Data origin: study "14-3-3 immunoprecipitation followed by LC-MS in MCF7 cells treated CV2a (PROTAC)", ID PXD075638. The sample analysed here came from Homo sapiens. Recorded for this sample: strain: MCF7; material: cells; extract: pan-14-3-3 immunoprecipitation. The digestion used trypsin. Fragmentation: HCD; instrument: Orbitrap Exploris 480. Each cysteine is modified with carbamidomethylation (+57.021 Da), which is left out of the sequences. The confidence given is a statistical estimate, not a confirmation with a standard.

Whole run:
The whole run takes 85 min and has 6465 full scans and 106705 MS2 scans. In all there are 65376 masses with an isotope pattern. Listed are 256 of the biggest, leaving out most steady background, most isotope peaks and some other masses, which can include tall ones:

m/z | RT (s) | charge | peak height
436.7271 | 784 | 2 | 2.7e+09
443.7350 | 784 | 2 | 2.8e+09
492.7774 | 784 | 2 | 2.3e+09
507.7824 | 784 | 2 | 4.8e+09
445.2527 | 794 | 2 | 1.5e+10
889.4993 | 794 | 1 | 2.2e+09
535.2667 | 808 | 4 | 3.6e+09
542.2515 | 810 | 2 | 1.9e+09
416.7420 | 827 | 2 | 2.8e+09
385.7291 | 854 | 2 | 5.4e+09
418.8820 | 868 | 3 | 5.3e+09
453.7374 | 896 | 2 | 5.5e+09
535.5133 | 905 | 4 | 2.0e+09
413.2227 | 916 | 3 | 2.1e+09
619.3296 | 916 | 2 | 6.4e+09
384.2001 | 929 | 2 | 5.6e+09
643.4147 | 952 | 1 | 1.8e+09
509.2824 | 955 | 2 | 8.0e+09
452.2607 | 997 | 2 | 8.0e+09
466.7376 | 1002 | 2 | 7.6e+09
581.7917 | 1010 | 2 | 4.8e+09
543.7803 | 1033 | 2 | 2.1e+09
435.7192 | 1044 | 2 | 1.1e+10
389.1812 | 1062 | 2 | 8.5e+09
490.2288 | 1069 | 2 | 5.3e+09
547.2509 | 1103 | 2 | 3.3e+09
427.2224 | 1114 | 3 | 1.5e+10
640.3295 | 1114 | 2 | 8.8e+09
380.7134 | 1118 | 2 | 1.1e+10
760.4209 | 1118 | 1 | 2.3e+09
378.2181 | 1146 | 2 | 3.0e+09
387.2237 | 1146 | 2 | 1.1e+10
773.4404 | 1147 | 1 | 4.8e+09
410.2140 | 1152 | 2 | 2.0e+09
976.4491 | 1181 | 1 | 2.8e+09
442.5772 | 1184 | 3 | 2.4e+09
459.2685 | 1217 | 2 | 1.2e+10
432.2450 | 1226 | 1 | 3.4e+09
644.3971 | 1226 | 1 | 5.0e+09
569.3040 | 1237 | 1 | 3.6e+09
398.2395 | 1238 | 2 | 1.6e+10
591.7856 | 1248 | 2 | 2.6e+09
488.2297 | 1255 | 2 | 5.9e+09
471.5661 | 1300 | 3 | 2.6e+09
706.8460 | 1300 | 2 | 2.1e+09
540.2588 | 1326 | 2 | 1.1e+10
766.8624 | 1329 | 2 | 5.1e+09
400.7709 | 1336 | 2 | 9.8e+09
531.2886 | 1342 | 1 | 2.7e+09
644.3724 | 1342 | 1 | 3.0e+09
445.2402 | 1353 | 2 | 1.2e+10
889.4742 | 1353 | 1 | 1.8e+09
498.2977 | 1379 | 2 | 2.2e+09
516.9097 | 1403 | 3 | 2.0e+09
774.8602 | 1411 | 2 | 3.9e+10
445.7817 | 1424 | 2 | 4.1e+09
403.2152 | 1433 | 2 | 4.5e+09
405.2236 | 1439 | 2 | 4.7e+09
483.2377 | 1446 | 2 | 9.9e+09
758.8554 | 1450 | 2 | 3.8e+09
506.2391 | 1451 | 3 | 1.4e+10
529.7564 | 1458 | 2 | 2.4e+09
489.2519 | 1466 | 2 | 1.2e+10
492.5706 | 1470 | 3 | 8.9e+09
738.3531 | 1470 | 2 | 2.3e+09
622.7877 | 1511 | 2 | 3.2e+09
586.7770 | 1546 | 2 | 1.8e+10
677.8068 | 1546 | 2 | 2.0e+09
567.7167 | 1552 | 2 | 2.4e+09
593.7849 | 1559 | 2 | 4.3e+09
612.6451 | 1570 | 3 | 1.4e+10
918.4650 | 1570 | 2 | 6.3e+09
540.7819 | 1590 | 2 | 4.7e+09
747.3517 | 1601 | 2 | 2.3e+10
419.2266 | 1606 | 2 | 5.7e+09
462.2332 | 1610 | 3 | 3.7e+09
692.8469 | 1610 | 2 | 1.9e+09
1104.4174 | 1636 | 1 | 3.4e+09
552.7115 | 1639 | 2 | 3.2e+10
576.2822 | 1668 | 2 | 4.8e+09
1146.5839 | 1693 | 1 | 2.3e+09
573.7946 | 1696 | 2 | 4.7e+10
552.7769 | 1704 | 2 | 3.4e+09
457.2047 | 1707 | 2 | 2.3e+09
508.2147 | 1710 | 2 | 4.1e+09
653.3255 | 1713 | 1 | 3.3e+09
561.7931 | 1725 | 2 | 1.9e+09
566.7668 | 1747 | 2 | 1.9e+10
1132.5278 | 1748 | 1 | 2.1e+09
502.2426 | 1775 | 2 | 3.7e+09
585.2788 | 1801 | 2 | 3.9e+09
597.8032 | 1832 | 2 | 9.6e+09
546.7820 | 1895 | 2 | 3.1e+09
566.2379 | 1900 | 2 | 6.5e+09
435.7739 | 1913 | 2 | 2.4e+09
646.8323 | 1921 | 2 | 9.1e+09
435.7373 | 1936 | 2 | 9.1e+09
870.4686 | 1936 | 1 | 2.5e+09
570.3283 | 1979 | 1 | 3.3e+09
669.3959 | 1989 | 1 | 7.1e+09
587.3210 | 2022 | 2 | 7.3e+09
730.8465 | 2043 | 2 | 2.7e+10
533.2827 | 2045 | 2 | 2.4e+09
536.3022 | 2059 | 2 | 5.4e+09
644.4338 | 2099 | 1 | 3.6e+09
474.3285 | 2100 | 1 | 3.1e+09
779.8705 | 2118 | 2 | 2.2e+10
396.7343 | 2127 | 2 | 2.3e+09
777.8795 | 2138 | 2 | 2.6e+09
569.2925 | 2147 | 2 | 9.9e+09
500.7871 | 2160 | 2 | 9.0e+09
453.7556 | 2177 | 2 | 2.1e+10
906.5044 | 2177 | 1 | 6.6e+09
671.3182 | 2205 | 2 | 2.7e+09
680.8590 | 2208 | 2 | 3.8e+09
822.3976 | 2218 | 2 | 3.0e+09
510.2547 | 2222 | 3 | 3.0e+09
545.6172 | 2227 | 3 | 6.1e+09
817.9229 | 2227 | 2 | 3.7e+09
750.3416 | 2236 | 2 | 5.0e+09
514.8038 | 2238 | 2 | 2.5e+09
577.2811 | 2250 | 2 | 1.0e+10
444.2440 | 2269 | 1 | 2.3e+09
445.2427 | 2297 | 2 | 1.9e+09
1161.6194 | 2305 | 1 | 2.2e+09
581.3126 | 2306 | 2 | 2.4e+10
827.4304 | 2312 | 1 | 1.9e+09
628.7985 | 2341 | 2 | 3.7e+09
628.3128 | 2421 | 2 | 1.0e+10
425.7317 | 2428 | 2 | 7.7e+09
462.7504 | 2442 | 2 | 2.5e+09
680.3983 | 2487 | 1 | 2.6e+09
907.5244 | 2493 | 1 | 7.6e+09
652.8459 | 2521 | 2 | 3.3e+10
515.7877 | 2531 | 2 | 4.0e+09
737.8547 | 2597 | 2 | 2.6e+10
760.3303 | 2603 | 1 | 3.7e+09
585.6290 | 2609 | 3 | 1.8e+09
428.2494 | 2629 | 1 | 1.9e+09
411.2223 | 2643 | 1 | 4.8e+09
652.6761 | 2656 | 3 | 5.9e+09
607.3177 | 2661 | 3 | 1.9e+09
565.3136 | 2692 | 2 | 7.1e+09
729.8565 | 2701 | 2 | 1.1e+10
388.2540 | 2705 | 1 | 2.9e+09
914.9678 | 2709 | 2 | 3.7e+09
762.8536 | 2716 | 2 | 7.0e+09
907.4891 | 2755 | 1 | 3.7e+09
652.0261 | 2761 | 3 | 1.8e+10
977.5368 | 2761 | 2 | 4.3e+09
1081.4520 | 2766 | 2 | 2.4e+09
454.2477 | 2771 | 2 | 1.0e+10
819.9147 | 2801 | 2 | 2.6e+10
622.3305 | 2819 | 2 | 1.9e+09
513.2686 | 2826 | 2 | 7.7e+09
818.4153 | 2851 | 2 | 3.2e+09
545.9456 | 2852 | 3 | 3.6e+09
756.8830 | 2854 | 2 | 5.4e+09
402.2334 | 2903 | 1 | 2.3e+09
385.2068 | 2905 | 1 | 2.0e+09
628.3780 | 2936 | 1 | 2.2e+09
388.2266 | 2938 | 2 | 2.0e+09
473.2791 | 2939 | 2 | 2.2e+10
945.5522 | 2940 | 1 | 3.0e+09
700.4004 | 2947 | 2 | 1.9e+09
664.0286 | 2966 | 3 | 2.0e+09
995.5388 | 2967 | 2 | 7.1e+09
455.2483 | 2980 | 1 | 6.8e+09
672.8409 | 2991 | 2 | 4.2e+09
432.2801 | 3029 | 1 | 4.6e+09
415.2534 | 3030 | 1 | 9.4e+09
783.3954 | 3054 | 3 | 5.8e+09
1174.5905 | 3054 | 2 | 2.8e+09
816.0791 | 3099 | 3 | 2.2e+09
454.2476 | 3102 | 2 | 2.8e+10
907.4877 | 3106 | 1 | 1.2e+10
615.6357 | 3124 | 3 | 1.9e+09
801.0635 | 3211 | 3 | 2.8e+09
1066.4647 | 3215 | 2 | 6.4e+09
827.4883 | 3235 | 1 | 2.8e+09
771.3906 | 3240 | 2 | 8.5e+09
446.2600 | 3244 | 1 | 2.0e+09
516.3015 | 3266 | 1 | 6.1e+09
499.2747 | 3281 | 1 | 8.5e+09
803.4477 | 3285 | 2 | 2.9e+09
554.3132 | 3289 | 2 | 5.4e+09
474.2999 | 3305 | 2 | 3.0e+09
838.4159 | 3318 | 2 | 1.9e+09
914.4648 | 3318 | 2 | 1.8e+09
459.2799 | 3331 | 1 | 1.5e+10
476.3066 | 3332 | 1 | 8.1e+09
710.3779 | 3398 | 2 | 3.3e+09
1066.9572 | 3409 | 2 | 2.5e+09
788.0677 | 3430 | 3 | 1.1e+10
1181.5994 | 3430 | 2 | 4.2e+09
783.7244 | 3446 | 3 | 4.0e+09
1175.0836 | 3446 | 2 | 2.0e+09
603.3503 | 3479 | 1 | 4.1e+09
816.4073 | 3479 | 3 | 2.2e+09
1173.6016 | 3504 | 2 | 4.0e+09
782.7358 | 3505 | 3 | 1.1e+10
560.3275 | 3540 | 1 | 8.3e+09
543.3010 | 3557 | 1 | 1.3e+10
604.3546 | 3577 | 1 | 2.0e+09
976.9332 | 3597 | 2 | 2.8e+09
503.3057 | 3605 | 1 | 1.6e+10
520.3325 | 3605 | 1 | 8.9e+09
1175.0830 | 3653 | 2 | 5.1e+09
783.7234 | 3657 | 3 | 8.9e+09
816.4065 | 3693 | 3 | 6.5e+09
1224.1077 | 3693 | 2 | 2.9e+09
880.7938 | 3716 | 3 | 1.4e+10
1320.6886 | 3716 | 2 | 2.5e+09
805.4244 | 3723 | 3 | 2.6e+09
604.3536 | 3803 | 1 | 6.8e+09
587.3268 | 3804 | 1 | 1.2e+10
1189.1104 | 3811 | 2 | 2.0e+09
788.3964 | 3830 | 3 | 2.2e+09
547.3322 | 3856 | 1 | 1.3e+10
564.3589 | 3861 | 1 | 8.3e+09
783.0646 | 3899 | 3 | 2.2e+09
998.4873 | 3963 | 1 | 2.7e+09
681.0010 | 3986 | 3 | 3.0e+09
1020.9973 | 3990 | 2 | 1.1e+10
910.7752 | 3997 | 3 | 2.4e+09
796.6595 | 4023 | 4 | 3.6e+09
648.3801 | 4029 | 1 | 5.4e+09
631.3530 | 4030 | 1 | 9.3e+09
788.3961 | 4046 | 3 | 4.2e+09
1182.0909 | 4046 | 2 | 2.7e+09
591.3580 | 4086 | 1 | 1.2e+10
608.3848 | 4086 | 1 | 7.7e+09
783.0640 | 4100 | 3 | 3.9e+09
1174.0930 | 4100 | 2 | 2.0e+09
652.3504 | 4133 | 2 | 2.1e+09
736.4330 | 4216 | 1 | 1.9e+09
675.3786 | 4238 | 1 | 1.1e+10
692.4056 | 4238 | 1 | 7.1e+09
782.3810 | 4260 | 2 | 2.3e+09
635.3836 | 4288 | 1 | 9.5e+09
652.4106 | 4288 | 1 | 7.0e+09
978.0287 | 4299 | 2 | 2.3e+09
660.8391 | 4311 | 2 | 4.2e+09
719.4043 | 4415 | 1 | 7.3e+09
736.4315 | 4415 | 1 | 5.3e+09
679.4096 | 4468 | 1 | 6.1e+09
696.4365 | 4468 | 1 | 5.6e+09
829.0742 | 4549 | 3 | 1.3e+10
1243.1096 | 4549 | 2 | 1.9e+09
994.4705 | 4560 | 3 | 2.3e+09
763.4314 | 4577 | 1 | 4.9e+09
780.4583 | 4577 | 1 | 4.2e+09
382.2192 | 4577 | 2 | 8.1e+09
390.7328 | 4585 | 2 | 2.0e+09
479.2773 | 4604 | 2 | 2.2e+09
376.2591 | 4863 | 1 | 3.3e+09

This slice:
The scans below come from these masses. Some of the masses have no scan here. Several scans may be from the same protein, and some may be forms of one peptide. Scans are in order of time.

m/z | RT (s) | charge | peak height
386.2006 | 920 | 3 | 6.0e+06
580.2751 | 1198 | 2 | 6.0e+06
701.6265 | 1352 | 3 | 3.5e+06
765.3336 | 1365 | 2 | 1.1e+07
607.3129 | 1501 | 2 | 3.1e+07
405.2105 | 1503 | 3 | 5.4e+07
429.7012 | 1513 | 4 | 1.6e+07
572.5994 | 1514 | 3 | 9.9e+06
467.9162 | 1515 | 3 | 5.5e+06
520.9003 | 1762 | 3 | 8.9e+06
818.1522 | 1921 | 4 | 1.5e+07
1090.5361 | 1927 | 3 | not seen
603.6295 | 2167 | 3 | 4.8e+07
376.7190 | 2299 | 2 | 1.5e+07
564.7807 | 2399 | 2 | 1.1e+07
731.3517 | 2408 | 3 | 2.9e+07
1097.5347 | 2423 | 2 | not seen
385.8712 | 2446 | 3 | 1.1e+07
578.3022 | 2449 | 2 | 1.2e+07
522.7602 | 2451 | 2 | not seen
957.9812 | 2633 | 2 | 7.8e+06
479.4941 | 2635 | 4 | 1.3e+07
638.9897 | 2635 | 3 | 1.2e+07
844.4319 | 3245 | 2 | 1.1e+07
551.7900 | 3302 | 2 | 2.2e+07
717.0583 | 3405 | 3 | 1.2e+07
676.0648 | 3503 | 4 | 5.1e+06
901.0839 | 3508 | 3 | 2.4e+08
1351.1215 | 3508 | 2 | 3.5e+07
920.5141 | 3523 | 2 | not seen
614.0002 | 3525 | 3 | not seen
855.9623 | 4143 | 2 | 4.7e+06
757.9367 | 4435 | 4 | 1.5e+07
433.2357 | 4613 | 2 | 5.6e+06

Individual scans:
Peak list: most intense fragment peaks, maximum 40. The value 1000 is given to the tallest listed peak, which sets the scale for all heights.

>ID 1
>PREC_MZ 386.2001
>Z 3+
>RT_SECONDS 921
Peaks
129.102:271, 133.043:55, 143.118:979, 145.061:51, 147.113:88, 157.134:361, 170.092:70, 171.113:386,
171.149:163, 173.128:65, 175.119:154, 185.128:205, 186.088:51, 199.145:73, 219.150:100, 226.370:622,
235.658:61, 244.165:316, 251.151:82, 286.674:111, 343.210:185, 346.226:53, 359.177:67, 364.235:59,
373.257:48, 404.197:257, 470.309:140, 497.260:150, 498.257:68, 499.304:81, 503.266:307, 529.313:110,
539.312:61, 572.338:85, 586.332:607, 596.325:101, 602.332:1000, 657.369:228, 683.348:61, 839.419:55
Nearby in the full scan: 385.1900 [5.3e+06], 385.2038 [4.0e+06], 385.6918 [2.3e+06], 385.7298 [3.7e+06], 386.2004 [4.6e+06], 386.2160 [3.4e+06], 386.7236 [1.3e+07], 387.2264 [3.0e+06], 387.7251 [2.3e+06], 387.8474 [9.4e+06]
Rank 1: VFANEVNAHR - 0.90
From: Microtubule-actin cross-linking factor 1, isoforms 1/2/3/4/5 (MACF1, Q9UPN3)
Annotated peaks:
y1	175.119
y4	497.260
y5	596.325
y7	839.419
a2	219.150

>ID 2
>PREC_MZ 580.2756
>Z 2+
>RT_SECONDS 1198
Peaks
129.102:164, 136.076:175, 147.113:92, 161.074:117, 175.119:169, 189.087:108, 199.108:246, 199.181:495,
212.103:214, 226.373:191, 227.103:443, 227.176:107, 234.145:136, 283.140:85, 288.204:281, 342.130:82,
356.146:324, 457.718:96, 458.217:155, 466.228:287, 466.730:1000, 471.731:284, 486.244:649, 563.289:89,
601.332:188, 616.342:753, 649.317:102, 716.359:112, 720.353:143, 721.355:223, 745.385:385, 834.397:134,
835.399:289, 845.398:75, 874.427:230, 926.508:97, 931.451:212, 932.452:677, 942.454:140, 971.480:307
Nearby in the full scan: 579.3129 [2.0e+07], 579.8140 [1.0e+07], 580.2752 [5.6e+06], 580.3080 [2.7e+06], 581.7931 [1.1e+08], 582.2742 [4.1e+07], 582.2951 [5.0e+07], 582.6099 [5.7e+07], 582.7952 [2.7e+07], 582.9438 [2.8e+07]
Rank 1: GMPEEPATTAR - 0.99
From: Serine/threonine-protein kinase PAK 4 (PAK4, O96013)
Annotated peaks:
y1	175.119
y6	616.342
y7	745.385
y8	874.427
y9	971.480
y9^2	486.244
a2	161.074
internal PEE	356.146

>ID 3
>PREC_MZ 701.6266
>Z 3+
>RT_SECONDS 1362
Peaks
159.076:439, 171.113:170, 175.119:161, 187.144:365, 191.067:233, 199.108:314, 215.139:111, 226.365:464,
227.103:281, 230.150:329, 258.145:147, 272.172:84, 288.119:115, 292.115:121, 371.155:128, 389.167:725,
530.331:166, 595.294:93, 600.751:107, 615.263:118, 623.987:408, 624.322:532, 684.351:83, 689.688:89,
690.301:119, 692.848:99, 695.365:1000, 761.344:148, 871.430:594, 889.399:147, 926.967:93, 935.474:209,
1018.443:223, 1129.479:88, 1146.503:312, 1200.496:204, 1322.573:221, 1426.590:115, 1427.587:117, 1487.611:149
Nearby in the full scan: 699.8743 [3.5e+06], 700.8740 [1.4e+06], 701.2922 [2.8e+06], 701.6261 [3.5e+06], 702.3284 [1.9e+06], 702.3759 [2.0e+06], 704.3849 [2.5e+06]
Rank 1: SAEPSDREPECTQPEPTGD at M+1 - 0.90
From: TBC1 domain family member 1 (TBC1D1, Q86TI0)
Annotated peaks:
y2	191.067
y3	292.115
y4	389.167
y6	615.263
b2	159.076
b3	288.119
b13	1487.611
y4-H2O	371.155

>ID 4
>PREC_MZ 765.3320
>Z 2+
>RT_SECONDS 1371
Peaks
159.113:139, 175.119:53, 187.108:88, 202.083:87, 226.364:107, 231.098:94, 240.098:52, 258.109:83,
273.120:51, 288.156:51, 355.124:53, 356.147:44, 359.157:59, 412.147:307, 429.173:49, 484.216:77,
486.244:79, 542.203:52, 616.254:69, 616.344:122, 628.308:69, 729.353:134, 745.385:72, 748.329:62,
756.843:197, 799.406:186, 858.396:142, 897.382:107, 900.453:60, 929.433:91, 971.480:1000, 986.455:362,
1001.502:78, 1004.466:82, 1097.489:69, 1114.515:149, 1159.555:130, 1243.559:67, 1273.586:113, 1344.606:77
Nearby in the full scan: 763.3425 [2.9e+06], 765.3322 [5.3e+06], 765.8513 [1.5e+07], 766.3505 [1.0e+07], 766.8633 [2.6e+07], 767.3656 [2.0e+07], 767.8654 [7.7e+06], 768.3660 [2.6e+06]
Against scan 2, the neutral mass is about 370.11 Da heavier. The peaks in common include that scan's y1, y6, y7, y9 and y9^2.
Rank 1: [-17.0265]-QENGM[+15.9949]PEEPATTAR - 0.90
From: Serine/threonine-protein kinase PAK 4 (PAK4, O96013)
Annotated peaks:
y1	175.119
y6	616.344
y7	745.385
y9	971.480
y9^2	486.244
b3	355.124
b4	412.147
internal PEE	356.147

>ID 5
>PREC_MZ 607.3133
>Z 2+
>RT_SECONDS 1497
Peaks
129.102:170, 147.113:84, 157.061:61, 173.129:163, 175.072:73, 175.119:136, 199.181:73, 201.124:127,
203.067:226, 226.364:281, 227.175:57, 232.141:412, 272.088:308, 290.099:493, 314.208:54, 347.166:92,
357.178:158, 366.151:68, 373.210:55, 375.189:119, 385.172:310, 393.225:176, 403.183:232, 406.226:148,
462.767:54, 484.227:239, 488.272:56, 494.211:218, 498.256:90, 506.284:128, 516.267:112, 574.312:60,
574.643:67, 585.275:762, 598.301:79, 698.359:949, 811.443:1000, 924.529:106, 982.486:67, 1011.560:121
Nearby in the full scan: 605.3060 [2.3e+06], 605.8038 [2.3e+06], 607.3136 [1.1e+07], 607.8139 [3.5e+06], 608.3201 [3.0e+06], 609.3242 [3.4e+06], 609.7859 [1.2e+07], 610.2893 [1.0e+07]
Rank 1: SDSILLTHDGR - 0.99
From: Serine/threonine-protein kinase PAK 4 (PAK4, O96013)
Annotated peaks:
y1	175.119
y2	232.141
y3	347.166
y4	484.227
y5	585.275
y6	698.359
y7	811.443
y7^2	406.226
y8	924.529
y8^2	462.767
y9	1011.560
y9^2	506.284
b2	203.067
b3	290.099
b4	403.183
b5	516.267
b9	982.486
b3-H2O	272.088
b4-H2O	385.172
b5-H2O	498.256
a2	175.072
a4	375.189
a5	488.272
internal SI-CO	173.129
internal IL-CO	199.181
internal SI	201.124
internal IL	227.175
internal SIL	314.208

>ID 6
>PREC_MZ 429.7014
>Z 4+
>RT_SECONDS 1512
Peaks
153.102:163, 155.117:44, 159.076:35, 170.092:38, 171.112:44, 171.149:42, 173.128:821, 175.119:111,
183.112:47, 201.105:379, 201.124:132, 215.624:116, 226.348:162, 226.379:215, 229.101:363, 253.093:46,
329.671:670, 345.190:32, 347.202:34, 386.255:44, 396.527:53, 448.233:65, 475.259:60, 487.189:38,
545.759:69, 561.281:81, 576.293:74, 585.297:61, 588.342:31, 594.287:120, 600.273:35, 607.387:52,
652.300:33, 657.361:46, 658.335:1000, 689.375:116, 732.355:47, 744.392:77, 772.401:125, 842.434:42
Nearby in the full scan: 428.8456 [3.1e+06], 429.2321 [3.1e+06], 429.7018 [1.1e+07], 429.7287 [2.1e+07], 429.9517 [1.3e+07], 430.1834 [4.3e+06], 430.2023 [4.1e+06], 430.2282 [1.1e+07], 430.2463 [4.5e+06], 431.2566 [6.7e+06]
Rank 1: LNDADPDDKFHCLR - 0.90
From: Serine/threonine-protein kinase PRP4 homolog (PRP4K, Q13523)
Annotated peaks:
y1	175.119
y3	448.233
y4	585.297
y5	732.355
y8^2	545.759
y9^2	594.287
y9^3	396.527

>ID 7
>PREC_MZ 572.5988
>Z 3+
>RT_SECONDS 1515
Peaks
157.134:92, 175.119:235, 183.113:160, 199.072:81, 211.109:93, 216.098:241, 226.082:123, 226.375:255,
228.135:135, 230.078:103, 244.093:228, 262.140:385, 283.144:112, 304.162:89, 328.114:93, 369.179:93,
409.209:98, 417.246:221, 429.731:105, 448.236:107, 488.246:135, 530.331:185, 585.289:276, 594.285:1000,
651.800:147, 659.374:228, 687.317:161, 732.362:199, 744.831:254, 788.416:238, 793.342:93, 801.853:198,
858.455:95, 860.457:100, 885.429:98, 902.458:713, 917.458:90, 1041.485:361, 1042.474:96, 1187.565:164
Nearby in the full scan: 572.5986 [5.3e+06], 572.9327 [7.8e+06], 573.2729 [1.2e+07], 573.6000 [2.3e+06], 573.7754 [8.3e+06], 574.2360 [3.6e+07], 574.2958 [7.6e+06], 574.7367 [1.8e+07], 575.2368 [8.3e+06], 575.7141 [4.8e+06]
Same neutral mass as scan 6, at another charge and at about the same time. Recurring here: that scan's y1, y3, y4, y5 and y9^2.
Rank 1: LNDADPDDKFHCLR - 0.99
From: Serine/threonine-protein kinase PRP4 homolog (PRP4K, Q13523)
Annotated peaks:
y1	175.119
y3	448.236
y4	585.289
y5	732.362
y6	860.457
y7^2	488.246
y9	1187.565
y9^2	594.285
y10^2	651.800
y11^2	687.317
y12^2	744.831
y13^2	801.853
b2	228.135
y13-NH3^2	793.342
b2-NH3	211.109
internal ND	230.078
internal DPD	328.114

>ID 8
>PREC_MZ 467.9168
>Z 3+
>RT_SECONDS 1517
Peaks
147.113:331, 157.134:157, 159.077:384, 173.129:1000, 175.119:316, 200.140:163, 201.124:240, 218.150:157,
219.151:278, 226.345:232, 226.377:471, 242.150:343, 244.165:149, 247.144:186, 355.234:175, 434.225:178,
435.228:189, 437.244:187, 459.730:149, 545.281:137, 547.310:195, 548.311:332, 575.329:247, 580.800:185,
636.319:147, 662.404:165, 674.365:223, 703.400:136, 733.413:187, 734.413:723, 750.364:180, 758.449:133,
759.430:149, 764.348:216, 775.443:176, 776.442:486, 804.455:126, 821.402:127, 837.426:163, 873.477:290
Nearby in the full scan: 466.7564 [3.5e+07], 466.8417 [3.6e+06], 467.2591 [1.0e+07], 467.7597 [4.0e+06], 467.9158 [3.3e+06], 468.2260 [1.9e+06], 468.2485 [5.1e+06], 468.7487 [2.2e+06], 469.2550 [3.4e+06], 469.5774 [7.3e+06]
Rank 1: LQASEN[+0.9840]DLLNKR - 0.55; else LQASENDLLN[+0.9840]KR - 0.15
These differ only in where the modification sits.
From: TBC1 domain family member 1 (TBC1D1, Q86TI0), if the peptide is right
Annotated peaks for the leading candidate:
y1	175.119
y6	758.449
y7	873.477
y7^2	437.244
y9^2	545.281
y10^2	580.800
b2	242.150
y11-NH3^2	636.319

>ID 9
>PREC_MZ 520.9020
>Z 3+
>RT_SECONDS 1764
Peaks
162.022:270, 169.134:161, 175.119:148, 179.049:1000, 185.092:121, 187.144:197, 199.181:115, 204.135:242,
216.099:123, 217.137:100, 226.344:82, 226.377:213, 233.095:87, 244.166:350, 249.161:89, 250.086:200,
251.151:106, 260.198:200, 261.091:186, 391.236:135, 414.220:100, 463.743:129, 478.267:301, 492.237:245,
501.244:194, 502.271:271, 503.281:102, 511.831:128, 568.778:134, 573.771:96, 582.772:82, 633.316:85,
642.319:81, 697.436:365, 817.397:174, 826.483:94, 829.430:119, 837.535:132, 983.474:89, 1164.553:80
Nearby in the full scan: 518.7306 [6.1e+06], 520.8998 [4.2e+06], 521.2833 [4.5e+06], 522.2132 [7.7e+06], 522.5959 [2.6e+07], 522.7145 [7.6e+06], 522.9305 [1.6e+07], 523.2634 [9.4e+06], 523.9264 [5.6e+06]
Rank 1: LIHNSHDPSYFAC - 0.90
From: TBC1 domain family member 1 (TBC1D1, Q86TI0)
Annotated peaks:
y1	179.049
y2	250.086
b7	817.397
b9^2	501.244
b10	1164.553
b10^2	582.772
b9-H2O	983.474
b9-H2O^2	492.237
b10-H2O^2	573.771
a2	199.181

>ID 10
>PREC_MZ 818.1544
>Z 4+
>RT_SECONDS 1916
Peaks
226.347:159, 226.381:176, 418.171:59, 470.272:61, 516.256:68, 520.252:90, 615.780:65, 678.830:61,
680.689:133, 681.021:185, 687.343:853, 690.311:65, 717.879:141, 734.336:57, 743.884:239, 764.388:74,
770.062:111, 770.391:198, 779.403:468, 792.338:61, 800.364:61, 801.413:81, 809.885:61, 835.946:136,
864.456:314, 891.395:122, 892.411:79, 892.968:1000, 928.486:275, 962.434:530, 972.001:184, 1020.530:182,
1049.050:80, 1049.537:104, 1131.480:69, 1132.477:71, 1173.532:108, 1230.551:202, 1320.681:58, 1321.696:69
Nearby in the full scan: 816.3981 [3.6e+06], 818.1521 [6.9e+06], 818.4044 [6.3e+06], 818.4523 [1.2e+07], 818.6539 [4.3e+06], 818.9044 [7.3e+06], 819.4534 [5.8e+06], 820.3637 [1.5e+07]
Rank 1: GAQGEPHDVAPNGPSAGGLAIPQSSSSSSRPPTR - 0.90
From: Serine/threonine-protein kinase PAK 4 (PAK4, O96013)
Annotated peaks:
y4	470.272
y13^2	687.343
y14^2	743.884
y15^2	779.403
y16^2	835.946
y17^2	864.456
y18^2	892.968
y19^2	928.486
y20^2	972.001
y21^2	1020.530
y21^3	680.689
y24^3	770.062
b9	891.395
b10	962.434
b12	1173.532
b13	1230.551
b13^2	615.780
b18^2	800.364
y13-NH3^2	678.830
b16-H2O^2	734.336
internal PHDVA	520.252
y21^3 iso1	681.021
y24^3 iso1	770.391

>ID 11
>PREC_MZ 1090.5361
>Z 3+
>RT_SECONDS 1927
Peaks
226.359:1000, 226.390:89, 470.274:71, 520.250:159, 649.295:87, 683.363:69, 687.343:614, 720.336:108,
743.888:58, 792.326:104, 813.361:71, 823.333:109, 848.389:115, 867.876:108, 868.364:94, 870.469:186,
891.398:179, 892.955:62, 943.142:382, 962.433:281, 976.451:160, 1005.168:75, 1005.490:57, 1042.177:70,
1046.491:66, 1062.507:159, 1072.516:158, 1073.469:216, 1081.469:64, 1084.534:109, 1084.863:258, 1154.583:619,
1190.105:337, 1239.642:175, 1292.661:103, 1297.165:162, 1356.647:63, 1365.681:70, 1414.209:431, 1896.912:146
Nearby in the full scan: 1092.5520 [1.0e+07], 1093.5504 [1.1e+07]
Same neutral mass as scan 10, in a different charge state and at about the same time. The peaks in common include scan 10's b9, b10, y4, y13^2, y14^2 and y18^2.
Rank 1: GAQGEPHDVAPNGPSAGGLAIPQSSSSSSRPPTR - 0.90
From: Serine/threonine-protein kinase PAK 4 (PAK4, O96013)
Annotated peaks:
y4	470.274
y13^2	687.343
y14^2	743.888
y18^2	892.955
y24^2	1154.583
y25^2	1190.105
y26^2	1239.642
y27^2	1297.165
y28^2	1365.681
y29^2	1414.209
y31^3	1005.168
b8	792.326
b9	891.398
b10	962.433
b21	1896.912
y13-NH3	1356.647
b19-NH3^2	848.389
p-H2O^3	1084.534
p-NH3^3	1084.863
internal PHDVA	520.250

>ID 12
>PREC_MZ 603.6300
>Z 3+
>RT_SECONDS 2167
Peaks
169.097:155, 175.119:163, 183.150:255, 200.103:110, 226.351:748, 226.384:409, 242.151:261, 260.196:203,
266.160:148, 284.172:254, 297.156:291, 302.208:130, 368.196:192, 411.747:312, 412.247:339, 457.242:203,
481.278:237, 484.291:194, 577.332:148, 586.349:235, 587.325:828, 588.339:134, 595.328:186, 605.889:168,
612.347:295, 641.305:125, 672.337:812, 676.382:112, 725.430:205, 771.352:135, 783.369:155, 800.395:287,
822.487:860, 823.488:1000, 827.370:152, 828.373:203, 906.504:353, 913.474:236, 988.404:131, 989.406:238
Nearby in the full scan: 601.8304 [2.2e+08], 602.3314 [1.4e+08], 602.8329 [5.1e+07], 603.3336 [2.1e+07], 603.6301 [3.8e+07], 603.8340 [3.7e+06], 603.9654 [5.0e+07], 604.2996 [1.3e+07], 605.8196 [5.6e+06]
Rank 1: APAQLCEGCPLQSLHK - 0.99
From: TBC1 domain family member 1 (TBC1D1, Q86TI0)
Annotated peaks:
y2	284.172
y4	484.291
y5	612.347
y6	725.430
y7	822.487
y7^2	411.747
b2	169.097
b4	368.196
b5	481.278
b6	641.305
b8	827.370
y2-H2O	266.160
y5-NH3	595.328
internal PAQ	297.156
internal PLQSLH	676.382

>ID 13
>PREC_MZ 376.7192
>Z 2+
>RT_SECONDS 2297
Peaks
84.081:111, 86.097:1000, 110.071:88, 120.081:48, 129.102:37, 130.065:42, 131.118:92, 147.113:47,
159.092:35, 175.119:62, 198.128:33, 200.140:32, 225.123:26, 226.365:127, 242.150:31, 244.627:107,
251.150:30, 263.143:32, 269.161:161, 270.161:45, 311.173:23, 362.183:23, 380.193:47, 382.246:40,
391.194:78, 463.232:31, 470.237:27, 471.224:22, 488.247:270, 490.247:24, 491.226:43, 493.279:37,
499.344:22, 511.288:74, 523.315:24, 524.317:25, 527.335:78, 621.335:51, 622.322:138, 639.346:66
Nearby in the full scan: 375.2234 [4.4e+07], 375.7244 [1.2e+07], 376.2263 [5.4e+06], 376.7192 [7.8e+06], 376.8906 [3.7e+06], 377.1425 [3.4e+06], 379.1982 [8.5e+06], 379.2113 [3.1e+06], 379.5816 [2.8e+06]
Rank 1: LEGALHL - 0.25; else LEGAIHL - 0.25
The sequence fits with Ile and with Leu.
From: RBBP8 N-terminal-like protein (RBBP8NL, Q8NC74) (or a close relative), if the peptide is right
Annotated peaks for the leading candidate:
y2	269.161
y3	382.246
y6	639.346
b6	621.335
b6^2	311.173
y2-H2O	251.150
b2-H2O	225.123
internal GAL	242.150
immonium L/I	86.097
immonium H	110.071

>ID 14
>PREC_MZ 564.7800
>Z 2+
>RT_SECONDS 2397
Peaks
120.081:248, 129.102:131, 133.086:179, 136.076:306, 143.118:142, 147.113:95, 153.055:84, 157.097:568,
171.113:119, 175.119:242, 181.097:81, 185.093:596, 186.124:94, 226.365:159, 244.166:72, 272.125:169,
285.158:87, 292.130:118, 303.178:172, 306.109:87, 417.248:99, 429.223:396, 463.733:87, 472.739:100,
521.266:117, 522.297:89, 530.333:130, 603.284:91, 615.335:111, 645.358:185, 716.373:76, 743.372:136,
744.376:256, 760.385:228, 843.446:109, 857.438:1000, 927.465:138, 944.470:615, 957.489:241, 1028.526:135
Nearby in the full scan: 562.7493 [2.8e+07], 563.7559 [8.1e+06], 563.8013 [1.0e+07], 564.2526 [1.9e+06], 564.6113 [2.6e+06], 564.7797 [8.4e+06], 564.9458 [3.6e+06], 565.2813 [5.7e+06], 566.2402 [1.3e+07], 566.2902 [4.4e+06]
Rank 1: SPSPDDILER - 0.99
From: Serine/threonine-protein kinase PRP4 homolog (PRP4K, Q13523)
Annotated peaks:
y1	175.119
y3	417.248
y4	530.333
y5	645.358
y6	760.385
y7	857.438
y7^2	429.223
y8	944.470
y8^2	472.739
y9^2	521.266
b2	185.093
b3	272.125
y8-H2O^2	463.733
a2	157.097

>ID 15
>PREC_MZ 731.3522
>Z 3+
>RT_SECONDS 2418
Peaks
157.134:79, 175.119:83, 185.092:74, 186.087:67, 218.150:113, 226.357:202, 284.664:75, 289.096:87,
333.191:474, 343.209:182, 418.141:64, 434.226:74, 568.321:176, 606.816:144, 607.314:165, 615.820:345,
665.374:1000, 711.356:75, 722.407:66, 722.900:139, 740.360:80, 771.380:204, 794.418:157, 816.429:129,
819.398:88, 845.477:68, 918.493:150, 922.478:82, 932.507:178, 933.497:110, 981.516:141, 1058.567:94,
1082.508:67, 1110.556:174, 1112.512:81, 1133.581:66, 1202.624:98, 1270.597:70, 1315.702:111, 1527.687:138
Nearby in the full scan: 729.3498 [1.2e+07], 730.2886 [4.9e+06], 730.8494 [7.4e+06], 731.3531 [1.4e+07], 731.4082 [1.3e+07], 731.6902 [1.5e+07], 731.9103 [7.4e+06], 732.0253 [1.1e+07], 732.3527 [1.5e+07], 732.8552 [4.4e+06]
Rank 1: ANTLSHFPIECQEPPQPAR - 0.90
From: TBC1 domain family member 1 (TBC1D1, Q86TI0)
Annotated peaks:
y1	175.119
y3	343.209
y5	568.321
y5^2	284.664
y6	665.374
y6^2	333.191
y7	794.418
y8	922.478
y9	1082.508
b2	186.087
b7	771.380
b9	981.516
b10	1110.556
b11	1270.597
b13	1527.687
internal CQ	289.096
internal ECQ	418.141

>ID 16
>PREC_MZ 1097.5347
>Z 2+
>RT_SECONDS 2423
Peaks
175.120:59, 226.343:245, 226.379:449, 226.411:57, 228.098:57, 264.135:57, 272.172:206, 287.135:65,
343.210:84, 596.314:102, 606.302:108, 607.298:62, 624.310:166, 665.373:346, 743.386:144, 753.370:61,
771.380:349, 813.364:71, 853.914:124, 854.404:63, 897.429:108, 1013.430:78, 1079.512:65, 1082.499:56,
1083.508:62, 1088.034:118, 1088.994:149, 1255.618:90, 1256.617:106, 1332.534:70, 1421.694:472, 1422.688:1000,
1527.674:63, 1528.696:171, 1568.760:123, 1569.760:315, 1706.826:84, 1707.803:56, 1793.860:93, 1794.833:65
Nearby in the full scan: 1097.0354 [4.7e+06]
Rank 1: ANTLSHFPIECQEPPQPAR at M+2 - 0.85
From: TBC1 domain family member 1 (TBC1D1, Q86TI0)
Annotated peaks:
y1	175.120
y3	343.210
y6	665.373
y9	1082.499
y12	1421.694
y13	1568.760
b3	287.135
b6	624.310
b7	771.380
b13	1527.674
b6-H2O	606.302
b7-H2O	753.370
a6	596.314
a7	743.386
p-NH3^2	1088.034
y9 iso1	1083.508
y12 iso1	1422.688
y13 iso1	1569.760

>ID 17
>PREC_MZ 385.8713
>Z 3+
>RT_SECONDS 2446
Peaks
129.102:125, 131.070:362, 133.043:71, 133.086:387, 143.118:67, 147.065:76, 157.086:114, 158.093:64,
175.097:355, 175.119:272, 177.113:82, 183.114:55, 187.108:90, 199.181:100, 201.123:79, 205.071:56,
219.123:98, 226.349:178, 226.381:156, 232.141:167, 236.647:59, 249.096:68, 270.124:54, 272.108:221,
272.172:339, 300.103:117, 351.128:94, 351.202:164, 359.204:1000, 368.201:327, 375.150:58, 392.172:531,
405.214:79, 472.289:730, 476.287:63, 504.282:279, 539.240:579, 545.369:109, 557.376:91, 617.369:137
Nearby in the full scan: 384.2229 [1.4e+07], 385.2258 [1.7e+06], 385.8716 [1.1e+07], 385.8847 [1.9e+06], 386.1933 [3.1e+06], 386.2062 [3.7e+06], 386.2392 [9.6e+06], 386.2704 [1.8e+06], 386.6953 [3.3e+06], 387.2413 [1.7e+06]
Rank 1: KFEVLFCGR - 0.99
From: TBC1 domain family member 1 (TBC1D1, Q86TI0)
Annotated peaks:
y1	175.119
y2	232.141
y3	392.172
y4	539.240
y4^2	270.124
b3	405.214
b4	504.282
b5	617.369
y1-NH3	158.093
y3-NH3	375.150
a4	476.287
immonium C(cam)	133.043

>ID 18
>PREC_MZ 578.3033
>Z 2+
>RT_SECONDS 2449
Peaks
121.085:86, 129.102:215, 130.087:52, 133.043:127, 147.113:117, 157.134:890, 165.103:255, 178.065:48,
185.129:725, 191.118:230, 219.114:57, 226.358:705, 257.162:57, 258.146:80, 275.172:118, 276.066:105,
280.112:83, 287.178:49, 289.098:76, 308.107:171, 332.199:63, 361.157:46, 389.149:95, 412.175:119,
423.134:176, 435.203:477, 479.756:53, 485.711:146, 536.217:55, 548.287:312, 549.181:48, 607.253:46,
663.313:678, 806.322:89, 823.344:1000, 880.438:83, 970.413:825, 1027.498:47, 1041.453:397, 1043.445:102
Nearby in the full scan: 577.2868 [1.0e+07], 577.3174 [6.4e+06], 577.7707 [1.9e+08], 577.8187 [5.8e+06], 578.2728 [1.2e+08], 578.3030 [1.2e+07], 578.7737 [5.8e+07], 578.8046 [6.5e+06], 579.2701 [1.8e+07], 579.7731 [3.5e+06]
Rank 1: KFEVLFCGR - 0.90
From: TBC1 domain family member 1 (TBC1D1, Q86TI0)
Annotated peaks:
y7	880.438
y8	1027.498
immonium C(cam)	133.043
Likely interfering peptide: LAFCDICQK [z=2] - y1 147.113, b2 185.129, y2 275.172, b3 332.199, y3 435.203, y4 548.287, b5 607.253, y5 663.313, y6 823.344, y7 970.413, y8 1041.453

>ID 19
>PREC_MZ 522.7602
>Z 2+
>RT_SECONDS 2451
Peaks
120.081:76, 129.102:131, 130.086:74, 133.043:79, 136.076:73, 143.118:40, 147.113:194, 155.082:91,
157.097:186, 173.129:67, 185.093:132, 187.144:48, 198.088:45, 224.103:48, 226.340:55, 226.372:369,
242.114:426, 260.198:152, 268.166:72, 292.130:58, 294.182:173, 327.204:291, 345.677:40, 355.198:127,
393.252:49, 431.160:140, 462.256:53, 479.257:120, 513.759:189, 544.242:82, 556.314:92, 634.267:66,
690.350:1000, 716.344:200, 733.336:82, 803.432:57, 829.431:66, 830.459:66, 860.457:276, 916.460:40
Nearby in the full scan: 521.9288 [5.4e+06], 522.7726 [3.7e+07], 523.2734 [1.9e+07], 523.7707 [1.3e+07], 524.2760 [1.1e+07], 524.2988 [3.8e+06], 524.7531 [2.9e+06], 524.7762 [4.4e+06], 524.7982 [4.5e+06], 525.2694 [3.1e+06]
Rank 1: QSICYVFK - 0.90
From: TBC1 domain family member 1 (TBC1D1, Q86TI0)
Annotated peaks:
y1	147.113
y2	294.182
y3	393.252
y4	556.314
y5	716.344
y6	829.431
y7	916.460
y1-H2O	129.102
y1-NH3	130.086
b2-H2O	198.088
b5-H2O	634.267
b6-H2O	733.336
p-H2O^2	513.759
immonium F	120.081
immonium C(cam)	133.043
immonium Y	136.076
Likely interfering peptide: SPGLPMSDLK [z=2] - b2 185.093, b3 242.114, y2 260.198, b4 355.198, y4 462.256, y6 690.350, y7 803.432, y8 860.457

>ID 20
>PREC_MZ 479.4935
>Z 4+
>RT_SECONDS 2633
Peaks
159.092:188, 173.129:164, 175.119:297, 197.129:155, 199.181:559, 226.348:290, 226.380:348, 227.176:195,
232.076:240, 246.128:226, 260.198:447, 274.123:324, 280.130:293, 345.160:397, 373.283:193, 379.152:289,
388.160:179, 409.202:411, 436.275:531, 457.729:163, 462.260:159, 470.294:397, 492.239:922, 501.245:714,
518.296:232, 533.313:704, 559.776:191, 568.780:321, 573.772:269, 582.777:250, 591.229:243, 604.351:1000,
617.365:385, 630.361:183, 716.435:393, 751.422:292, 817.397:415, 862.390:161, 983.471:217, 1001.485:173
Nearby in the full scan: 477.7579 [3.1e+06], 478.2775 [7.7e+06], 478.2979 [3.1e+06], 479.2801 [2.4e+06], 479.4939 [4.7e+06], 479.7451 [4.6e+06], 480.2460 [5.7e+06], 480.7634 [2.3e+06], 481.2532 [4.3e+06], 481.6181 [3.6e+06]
Relative to scan 9, the neutral mass is about 354.26 Da heavier. Recurring here: scan 9's b7, b9^2 and b10^2. Moved by the same mass: that scan's y1 to 533.313 (y4 here), y2 to 604.351 (y5 here).
Rank 1: LIHNSHDPSYFACLIK - 0.99
From: TBC1 domain family member 1 (TBC1D1, Q86TI0)
Annotated peaks:
y2	260.198
y3	373.283
y4	533.313
y5	604.351
y6	751.422
b2	227.176
b7	817.397
b7^2	409.202
b8^2	457.729
b9	1001.485
b9^2	501.245
b10^2	582.777
b9-H2O	983.471
b9-H2O^2	492.239
b10-H2O^2	573.772
a2	199.181
internal AC	232.076
internal CL-CO	246.128
internal CL	274.123
internal ACL	345.160

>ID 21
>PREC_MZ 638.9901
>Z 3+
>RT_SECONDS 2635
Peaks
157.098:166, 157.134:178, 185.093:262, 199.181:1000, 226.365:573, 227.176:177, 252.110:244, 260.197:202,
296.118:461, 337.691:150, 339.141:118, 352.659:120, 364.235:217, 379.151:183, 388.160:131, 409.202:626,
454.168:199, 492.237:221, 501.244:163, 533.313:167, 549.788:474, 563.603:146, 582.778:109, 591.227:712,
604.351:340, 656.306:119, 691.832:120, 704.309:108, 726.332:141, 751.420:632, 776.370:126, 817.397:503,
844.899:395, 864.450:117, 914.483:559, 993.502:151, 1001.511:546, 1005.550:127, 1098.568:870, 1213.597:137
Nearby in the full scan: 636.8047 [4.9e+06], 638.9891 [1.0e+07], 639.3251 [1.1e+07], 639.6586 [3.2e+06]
The same neutral mass as scan 20, in a different charge state and at about the same time. Recurring here: scan 20's b7, b7^2, b9^2, b10^2, y2, y4, y5 and y6.
Rank 1: LIHNSHDPSYFACLIK - 0.99
From: TBC1 domain family member 1 (TBC1D1, Q86TI0)
Annotated peaks:
y2	260.197
y4	533.313
y5	604.351
y6	751.420
y7	914.483
y8	1001.511
y9	1098.568
y9^2	549.788
y10	1213.597
y13^2	776.370
y14^2	844.899
y14^3	563.603
b2	227.176
b3	364.235
b7	817.397
b7^2	409.202
b9^2	501.244
b10^2	582.778
b11^2	656.306
b12^2	691.832
b9-H2O^2	492.237
a2	199.181
internal PS-CO	157.098
internal PS	185.093
internal HN	252.110
internal HNS	339.141
internal NSHD	454.168

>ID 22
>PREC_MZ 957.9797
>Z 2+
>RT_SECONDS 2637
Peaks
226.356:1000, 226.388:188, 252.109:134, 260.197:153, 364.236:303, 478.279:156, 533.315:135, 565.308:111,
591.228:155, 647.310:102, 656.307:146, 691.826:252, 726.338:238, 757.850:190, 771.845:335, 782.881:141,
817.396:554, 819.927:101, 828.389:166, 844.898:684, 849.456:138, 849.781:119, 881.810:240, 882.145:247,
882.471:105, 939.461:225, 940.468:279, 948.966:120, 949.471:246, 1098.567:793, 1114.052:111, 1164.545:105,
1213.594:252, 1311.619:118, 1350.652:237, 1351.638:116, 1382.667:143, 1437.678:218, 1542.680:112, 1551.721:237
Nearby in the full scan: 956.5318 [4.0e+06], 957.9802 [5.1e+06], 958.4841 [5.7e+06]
Same neutral mass as scan 20, in a different charge state and at about the same time. Shared peaks include that scan's b7, y2 and y4.
Rank 1: LIHNSHDPSYFACLIK - 0.99
From: TBC1 domain family member 1 (TBC1D1, Q86TI0)
Annotated peaks:
y2	260.197
y4	533.315
y9	1098.567
y10	1213.594
y11	1350.652
y12	1437.678
y13	1551.721
y14^2	844.898
b3	364.236
b4	478.279
b5	565.308
b7	817.396
b10	1164.545
b11	1311.619
b11^2	656.307
b12	1382.667
b12^2	691.826
b13	1542.680
b13^2	771.845
b14^2	828.389
b11-H2O^2	647.310
p-H2O^2	948.966
p-NH3^2	949.471
internal HN	252.109

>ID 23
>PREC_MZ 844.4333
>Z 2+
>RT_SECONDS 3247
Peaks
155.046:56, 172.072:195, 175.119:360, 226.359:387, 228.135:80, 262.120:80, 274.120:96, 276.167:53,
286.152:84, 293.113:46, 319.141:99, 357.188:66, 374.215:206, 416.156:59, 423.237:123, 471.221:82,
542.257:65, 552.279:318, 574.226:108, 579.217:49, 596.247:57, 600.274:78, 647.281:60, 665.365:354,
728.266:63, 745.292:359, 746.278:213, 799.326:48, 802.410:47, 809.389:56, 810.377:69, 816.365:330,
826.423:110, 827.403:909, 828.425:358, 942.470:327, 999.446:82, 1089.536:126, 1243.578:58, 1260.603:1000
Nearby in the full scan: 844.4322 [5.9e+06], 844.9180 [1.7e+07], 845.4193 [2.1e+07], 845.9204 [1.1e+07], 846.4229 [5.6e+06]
Rank 1: ALLFSELVQHCQSR - 0.30
From: Trafficking protein particle complex subunit 5 (TRAPPC5, Q8IUR0), if the peptide is right
Annotated peaks:
y1	175.119
y10	1243.578

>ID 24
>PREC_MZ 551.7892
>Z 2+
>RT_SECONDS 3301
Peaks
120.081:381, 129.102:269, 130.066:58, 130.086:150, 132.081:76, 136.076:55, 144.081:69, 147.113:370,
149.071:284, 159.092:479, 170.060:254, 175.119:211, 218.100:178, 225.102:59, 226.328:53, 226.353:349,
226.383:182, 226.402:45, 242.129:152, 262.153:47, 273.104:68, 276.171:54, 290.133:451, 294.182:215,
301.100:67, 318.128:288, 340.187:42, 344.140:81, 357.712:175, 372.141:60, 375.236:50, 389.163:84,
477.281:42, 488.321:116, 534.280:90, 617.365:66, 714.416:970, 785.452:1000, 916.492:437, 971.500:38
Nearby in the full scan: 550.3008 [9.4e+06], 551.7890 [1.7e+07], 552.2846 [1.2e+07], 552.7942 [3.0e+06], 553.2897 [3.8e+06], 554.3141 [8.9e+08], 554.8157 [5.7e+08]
Rank 1: WMAPELISR - 0.99
From: Serine/threonine-protein kinase PAK 4 (PAK4, O96013)
Annotated peaks:
y1	175.119
y2	262.153
y3	375.236
y4	488.321
y5	617.365
y6	714.416
y6^2	357.712
y7	785.452
y8	916.492
b2	318.128
b3	389.163
a2	290.133
internal PEL	340.187
immonium W	159.092

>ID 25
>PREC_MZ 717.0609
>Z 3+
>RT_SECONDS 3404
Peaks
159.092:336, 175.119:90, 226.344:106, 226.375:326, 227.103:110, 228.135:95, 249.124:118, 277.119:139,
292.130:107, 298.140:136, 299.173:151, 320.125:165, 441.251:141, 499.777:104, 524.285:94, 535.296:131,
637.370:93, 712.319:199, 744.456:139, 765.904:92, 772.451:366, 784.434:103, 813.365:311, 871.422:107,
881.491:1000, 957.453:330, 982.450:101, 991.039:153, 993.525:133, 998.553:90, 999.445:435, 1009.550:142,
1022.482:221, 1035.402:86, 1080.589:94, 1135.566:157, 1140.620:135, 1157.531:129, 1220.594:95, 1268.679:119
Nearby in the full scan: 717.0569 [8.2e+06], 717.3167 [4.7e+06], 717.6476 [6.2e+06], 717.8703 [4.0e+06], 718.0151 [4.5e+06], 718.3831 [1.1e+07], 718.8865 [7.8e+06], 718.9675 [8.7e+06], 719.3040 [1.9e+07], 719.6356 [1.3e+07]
Rank 1: QLLTGPRDGAAGQGPGRGLTAR - 0.60
From: Putative uncharacterized protein LINC02875 (LINC02875, Q86X59), if the peptide is right
Annotated peaks:
y1	175.119
y11^2	535.296
y12	1140.620
y14	1268.679
b8	881.491
b8^2	441.251
b10	1009.550
b11	1080.589

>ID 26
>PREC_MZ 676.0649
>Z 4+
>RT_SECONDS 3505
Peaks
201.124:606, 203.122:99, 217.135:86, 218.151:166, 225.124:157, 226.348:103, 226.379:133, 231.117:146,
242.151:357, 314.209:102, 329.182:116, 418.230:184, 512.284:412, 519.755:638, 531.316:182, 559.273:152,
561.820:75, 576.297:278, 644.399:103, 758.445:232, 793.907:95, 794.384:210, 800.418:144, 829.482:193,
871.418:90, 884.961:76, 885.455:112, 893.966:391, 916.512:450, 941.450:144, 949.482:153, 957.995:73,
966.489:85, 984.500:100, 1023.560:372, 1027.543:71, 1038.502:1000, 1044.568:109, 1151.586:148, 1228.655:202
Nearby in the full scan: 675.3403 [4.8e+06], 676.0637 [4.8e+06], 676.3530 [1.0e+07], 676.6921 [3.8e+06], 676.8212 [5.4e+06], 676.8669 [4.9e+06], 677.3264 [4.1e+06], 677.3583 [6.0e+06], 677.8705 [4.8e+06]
Rank 1: TELNYKNTEPVLDSDGSYFMYSK - 0.60
Annotated peaks:
b14-NH3^2	794.384
Likely interfering peptide: TVLPFSQEFQR [z=2] - b2 201.124, b3 314.209, y7 941.450, y8 1038.502, y9 1151.586

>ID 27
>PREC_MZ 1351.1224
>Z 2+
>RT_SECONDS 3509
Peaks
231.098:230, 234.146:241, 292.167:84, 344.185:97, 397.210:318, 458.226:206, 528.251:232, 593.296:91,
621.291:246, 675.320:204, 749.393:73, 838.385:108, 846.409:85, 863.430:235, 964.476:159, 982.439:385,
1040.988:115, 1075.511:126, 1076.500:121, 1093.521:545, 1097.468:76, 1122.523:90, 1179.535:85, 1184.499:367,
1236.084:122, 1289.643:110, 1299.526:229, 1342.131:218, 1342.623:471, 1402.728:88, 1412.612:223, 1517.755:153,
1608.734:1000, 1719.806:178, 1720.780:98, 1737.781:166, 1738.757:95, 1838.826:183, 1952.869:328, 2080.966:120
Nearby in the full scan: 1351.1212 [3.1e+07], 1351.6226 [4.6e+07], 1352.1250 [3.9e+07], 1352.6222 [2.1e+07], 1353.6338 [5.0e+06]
Rank 1: TELNYKNTEPVLDSDGSYFMYSK - 0.99
Annotated peaks:
y2	234.146
y3	397.210
y4	528.251
y5	675.320
y6	838.385
y8	982.439
y9	1097.468
y10	1184.499
y11	1299.526
y12	1412.612
y14	1608.734
y15	1737.781
y16	1838.826
y17	1952.869
y18	2080.966
y18^2	1040.988
y19^2	1122.523
y20^2	1179.535
y21^2	1236.084
b2	231.098
b3	344.185
b4	458.226
b5	621.291
b6	749.393
b7	863.430
b8	964.476
b9	1093.521
b11	1289.643
b12	1402.728
b13	1517.755
b15	1719.806
b7-NH3	846.409
b9-H2O	1075.511
b9-NH3	1076.500
a5	593.296
p-H2O^2	1342.131
p-NH3^2	1342.623
internal YK	292.167

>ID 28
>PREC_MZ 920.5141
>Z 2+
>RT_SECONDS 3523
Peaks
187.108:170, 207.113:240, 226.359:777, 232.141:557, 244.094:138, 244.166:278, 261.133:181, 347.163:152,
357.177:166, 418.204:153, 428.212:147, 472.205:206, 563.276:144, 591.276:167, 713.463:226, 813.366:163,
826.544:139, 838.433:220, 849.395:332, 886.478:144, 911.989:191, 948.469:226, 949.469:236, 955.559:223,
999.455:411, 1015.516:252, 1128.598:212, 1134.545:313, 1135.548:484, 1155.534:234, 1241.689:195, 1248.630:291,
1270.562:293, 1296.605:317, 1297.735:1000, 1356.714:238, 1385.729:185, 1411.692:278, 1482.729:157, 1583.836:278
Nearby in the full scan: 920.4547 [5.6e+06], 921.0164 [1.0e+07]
Rank 1: KQNLDLLEQLQVAN[+0.9840]GR - 0.45
From: TBC1 domain family member 1 (TBC1D1, Q86TI0), if the peptide is right
Annotated peaks:
y2	232.141
y3	347.163
y4	418.204
y8	886.478
y9	1015.516
y10	1128.598
y11	1241.689
y12	1356.714
y14	1583.836
p-NH3^2	911.989
internal AN[+0.9840]G	244.094

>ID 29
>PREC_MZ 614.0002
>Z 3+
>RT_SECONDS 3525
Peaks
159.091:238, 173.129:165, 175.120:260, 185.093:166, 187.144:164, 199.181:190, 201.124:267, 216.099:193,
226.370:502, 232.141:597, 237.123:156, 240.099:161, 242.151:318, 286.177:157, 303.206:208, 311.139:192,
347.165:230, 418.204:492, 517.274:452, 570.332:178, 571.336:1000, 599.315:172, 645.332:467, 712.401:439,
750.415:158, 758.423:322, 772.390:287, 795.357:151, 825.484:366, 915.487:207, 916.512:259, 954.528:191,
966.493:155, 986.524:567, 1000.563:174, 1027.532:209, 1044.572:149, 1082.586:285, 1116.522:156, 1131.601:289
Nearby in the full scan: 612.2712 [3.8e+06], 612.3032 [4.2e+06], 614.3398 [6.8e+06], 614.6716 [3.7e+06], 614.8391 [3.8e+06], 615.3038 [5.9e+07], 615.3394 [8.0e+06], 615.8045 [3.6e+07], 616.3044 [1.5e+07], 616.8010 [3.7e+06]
Rank 1: KQNLDLLEQLQVAN[+0.9840]GR - 0.99
From: TBC1 domain family member 1 (TBC1D1, Q86TI0)
Annotated peaks:
y1	175.120
y2	232.141
y3	347.165
y4	418.204
y5	517.274
y6	645.332
y7	758.423
b5	599.315
b6	712.401
b7	825.484
b8	954.528
b9	1082.586

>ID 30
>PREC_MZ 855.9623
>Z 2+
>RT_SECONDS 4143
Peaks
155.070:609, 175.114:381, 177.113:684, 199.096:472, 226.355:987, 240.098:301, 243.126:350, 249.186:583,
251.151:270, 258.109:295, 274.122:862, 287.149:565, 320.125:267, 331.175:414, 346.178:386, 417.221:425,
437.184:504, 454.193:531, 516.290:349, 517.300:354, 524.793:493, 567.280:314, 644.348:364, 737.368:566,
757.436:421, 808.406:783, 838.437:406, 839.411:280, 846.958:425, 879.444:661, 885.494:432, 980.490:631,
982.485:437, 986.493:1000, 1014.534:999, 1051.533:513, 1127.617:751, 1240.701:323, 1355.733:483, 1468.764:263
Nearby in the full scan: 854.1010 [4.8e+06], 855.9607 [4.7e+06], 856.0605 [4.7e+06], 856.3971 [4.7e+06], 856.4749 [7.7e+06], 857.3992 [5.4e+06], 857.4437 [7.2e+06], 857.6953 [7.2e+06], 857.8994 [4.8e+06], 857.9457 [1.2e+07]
Rank 1: QNLDLLEQLQVANGR - 0.99
From: TBC1 domain family member 1 (TBC1D1, Q86TI0)
Annotated peaks:
y4	417.221
y5	516.290
y6	644.348
y7	757.436
y8	885.494
y9	1014.534
y10	1127.617
y11	1240.701
y12	1355.733
b4-NH3	454.193
b5-NH3	567.280
p-H2O^2	846.958
Likely interfering peptide: LCYVALDFEQEM[+15.9949]ATAASSSSLEK [z=3] - b2 274.122, b3 437.184, y7 737.368, y8 808.406, y9 879.444, y10 980.490, y11 1051.533

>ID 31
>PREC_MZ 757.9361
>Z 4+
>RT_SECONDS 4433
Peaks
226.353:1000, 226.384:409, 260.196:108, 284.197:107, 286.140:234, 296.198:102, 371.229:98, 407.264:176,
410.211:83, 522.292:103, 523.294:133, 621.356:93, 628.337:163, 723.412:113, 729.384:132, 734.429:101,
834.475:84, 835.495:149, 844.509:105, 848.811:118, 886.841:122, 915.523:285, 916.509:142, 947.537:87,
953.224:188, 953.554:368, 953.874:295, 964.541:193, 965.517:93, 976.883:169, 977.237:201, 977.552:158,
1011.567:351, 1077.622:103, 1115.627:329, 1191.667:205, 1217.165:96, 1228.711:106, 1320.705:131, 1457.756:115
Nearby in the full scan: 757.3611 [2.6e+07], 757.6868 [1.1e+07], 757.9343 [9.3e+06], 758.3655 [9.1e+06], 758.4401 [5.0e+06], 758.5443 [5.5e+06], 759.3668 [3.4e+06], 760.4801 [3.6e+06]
Rank 1: VALSLLGSHKPLILQHENLETIVDFIK at M+1 - 0.99
From: TBC1 domain family member 1 (TBC1D1, Q86TI0)
Annotated peaks:
y2	260.196
y3	407.264
y4	522.292
y5	621.356
y7	835.495
y8	964.541
y9	1077.622
y10	1191.667
y11	1320.705
y12	1457.756
y12^2	729.384
y17^2	1011.567
y22^3	848.811
y24^3	915.523
y25^3	953.224
y26^3	976.883
b3	284.197
b4	371.229
internal GSHK	410.211
y4 iso1	523.294
y25^3 iso1	953.554

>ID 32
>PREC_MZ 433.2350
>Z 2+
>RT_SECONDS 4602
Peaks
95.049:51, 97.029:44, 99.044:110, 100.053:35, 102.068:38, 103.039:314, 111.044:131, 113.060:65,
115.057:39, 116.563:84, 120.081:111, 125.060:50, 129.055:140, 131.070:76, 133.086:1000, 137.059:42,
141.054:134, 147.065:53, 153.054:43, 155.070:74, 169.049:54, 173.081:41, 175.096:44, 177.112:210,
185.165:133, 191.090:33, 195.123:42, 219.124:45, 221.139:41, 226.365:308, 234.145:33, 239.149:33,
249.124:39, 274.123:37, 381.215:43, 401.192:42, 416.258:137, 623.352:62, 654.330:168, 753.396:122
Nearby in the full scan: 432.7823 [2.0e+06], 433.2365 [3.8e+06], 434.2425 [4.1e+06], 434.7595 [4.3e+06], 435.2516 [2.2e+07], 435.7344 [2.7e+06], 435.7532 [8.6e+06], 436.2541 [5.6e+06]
Rank 1: IEELFSK - 0.90
From: RBBP8 N-terminal-like protein (RBBP8NL, Q8NC74)
Annotated peaks:
y2	234.145
y3	381.215
y5	623.352
immonium F	120.081

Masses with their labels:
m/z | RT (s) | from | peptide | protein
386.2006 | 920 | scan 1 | VFANEVNAHR | MACF1
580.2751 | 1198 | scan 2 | GMPEEPATTAR | PAK4
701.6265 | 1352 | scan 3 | SAEPSDREPECTQPEPTGD at M+1 | TBC1D1
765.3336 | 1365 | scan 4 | [-17.0265]-QENGM[+15.9949]PEEPATTAR | PAK4
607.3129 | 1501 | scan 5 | SDSILLTHDGR | PAK4
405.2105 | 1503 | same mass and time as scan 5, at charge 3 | SDSILLTHDGR | PAK4
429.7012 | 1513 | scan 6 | LNDADPDDKFHCLR | PRP4K
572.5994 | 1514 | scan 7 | LNDADPDDKFHCLR | PRP4K
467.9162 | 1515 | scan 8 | LQASEN[+0.9840]DLLNKR (uncertain) | TBC1D1, if the peptide is right
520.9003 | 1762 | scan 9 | LIHNSHDPSYFAC | TBC1D1
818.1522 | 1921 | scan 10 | GAQGEPHDVAPNGPSAGGLAIPQSSSSSSRPPTR | PAK4
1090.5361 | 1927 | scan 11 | GAQGEPHDVAPNGPSAGGLAIPQSSSSSSRPPTR | PAK4
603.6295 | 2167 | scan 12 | APAQLCEGCPLQSLHK | TBC1D1
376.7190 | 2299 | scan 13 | LEGALHL (only a guess) | RBBP8NL (or a close relative), if the peptide is right
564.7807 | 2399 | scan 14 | SPSPDDILER | PRP4K
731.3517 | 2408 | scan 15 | ANTLSHFPIECQEPPQPAR | TBC1D1
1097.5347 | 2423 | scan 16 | ANTLSHFPIECQEPPQPAR at M+2 | TBC1D1
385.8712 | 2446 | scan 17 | KFEVLFCGR | TBC1D1
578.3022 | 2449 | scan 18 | KFEVLFCGR | TBC1D1
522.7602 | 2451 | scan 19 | QSICYVFK | TBC1D1
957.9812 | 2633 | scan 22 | LIHNSHDPSYFACLIK | TBC1D1
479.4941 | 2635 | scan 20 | LIHNSHDPSYFACLIK | TBC1D1
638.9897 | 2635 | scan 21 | LIHNSHDPSYFACLIK | TBC1D1
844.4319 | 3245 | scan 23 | ALLFSELVQHCQSR (only a guess) | TRAPPC5, if the peptide is right
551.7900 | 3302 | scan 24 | WMAPELISR | PAK4
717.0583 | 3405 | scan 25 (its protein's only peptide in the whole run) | QLLTGPRDGAAGQGPGRGLTAR (uncertain) | LINC02875, if the peptide is right (rests on one peptide)
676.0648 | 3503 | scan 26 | TELNYKNTEPVLDSDGSYFMYSK (uncertain) | -
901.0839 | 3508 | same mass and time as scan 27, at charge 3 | TELNYKNTEPVLDSDGSYFMYSK | -
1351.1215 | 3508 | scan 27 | TELNYKNTEPVLDSDGSYFMYSK | -
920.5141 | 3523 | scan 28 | KQNLDLLEQLQVAN[+0.9840]GR (only a guess) | TBC1D1, if the peptide is right
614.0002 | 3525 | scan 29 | KQNLDLLEQLQVAN[+0.9840]GR | TBC1D1
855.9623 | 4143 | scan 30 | QNLDLLEQLQVANGR | TBC1D1
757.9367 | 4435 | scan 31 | VALSLLGSHKPLILQHENLETIVDFIK at M+1 | TBC1D1
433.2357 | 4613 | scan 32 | IEELFSK | RBBP8NL

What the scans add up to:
- Scans 2, 4, 5, 10, 11 and 24: 5 peptides of Serine/threonine-protein kinase PAK 4 (PAK4, O96013). These scans cover residues 113-126, 219-252, 443-453 and 481-489 of its 591 residues.
- Scans 3, 9, 12, 15, 16, 17, 18, 19, 20, 21, 22, 29, 30 and 31: 10 peptides of TBC1 domain family member 1 (TBC1D1, Q86TI0). These scans cover residues 104-119, 126-133, 172-180, 382-397, 594-612, 1001-1027, 1092-1107 and 1150-1168 of its 1168 residues. Scans 8 and 28 may belong here too.
- Scans 6, 7 and 14: 2 peptides of Serine/threonine-protein kinase PRP4 homolog (PRP4K, Q13523). These scans cover residues 578-587 and 739-752 of its 1007 residues.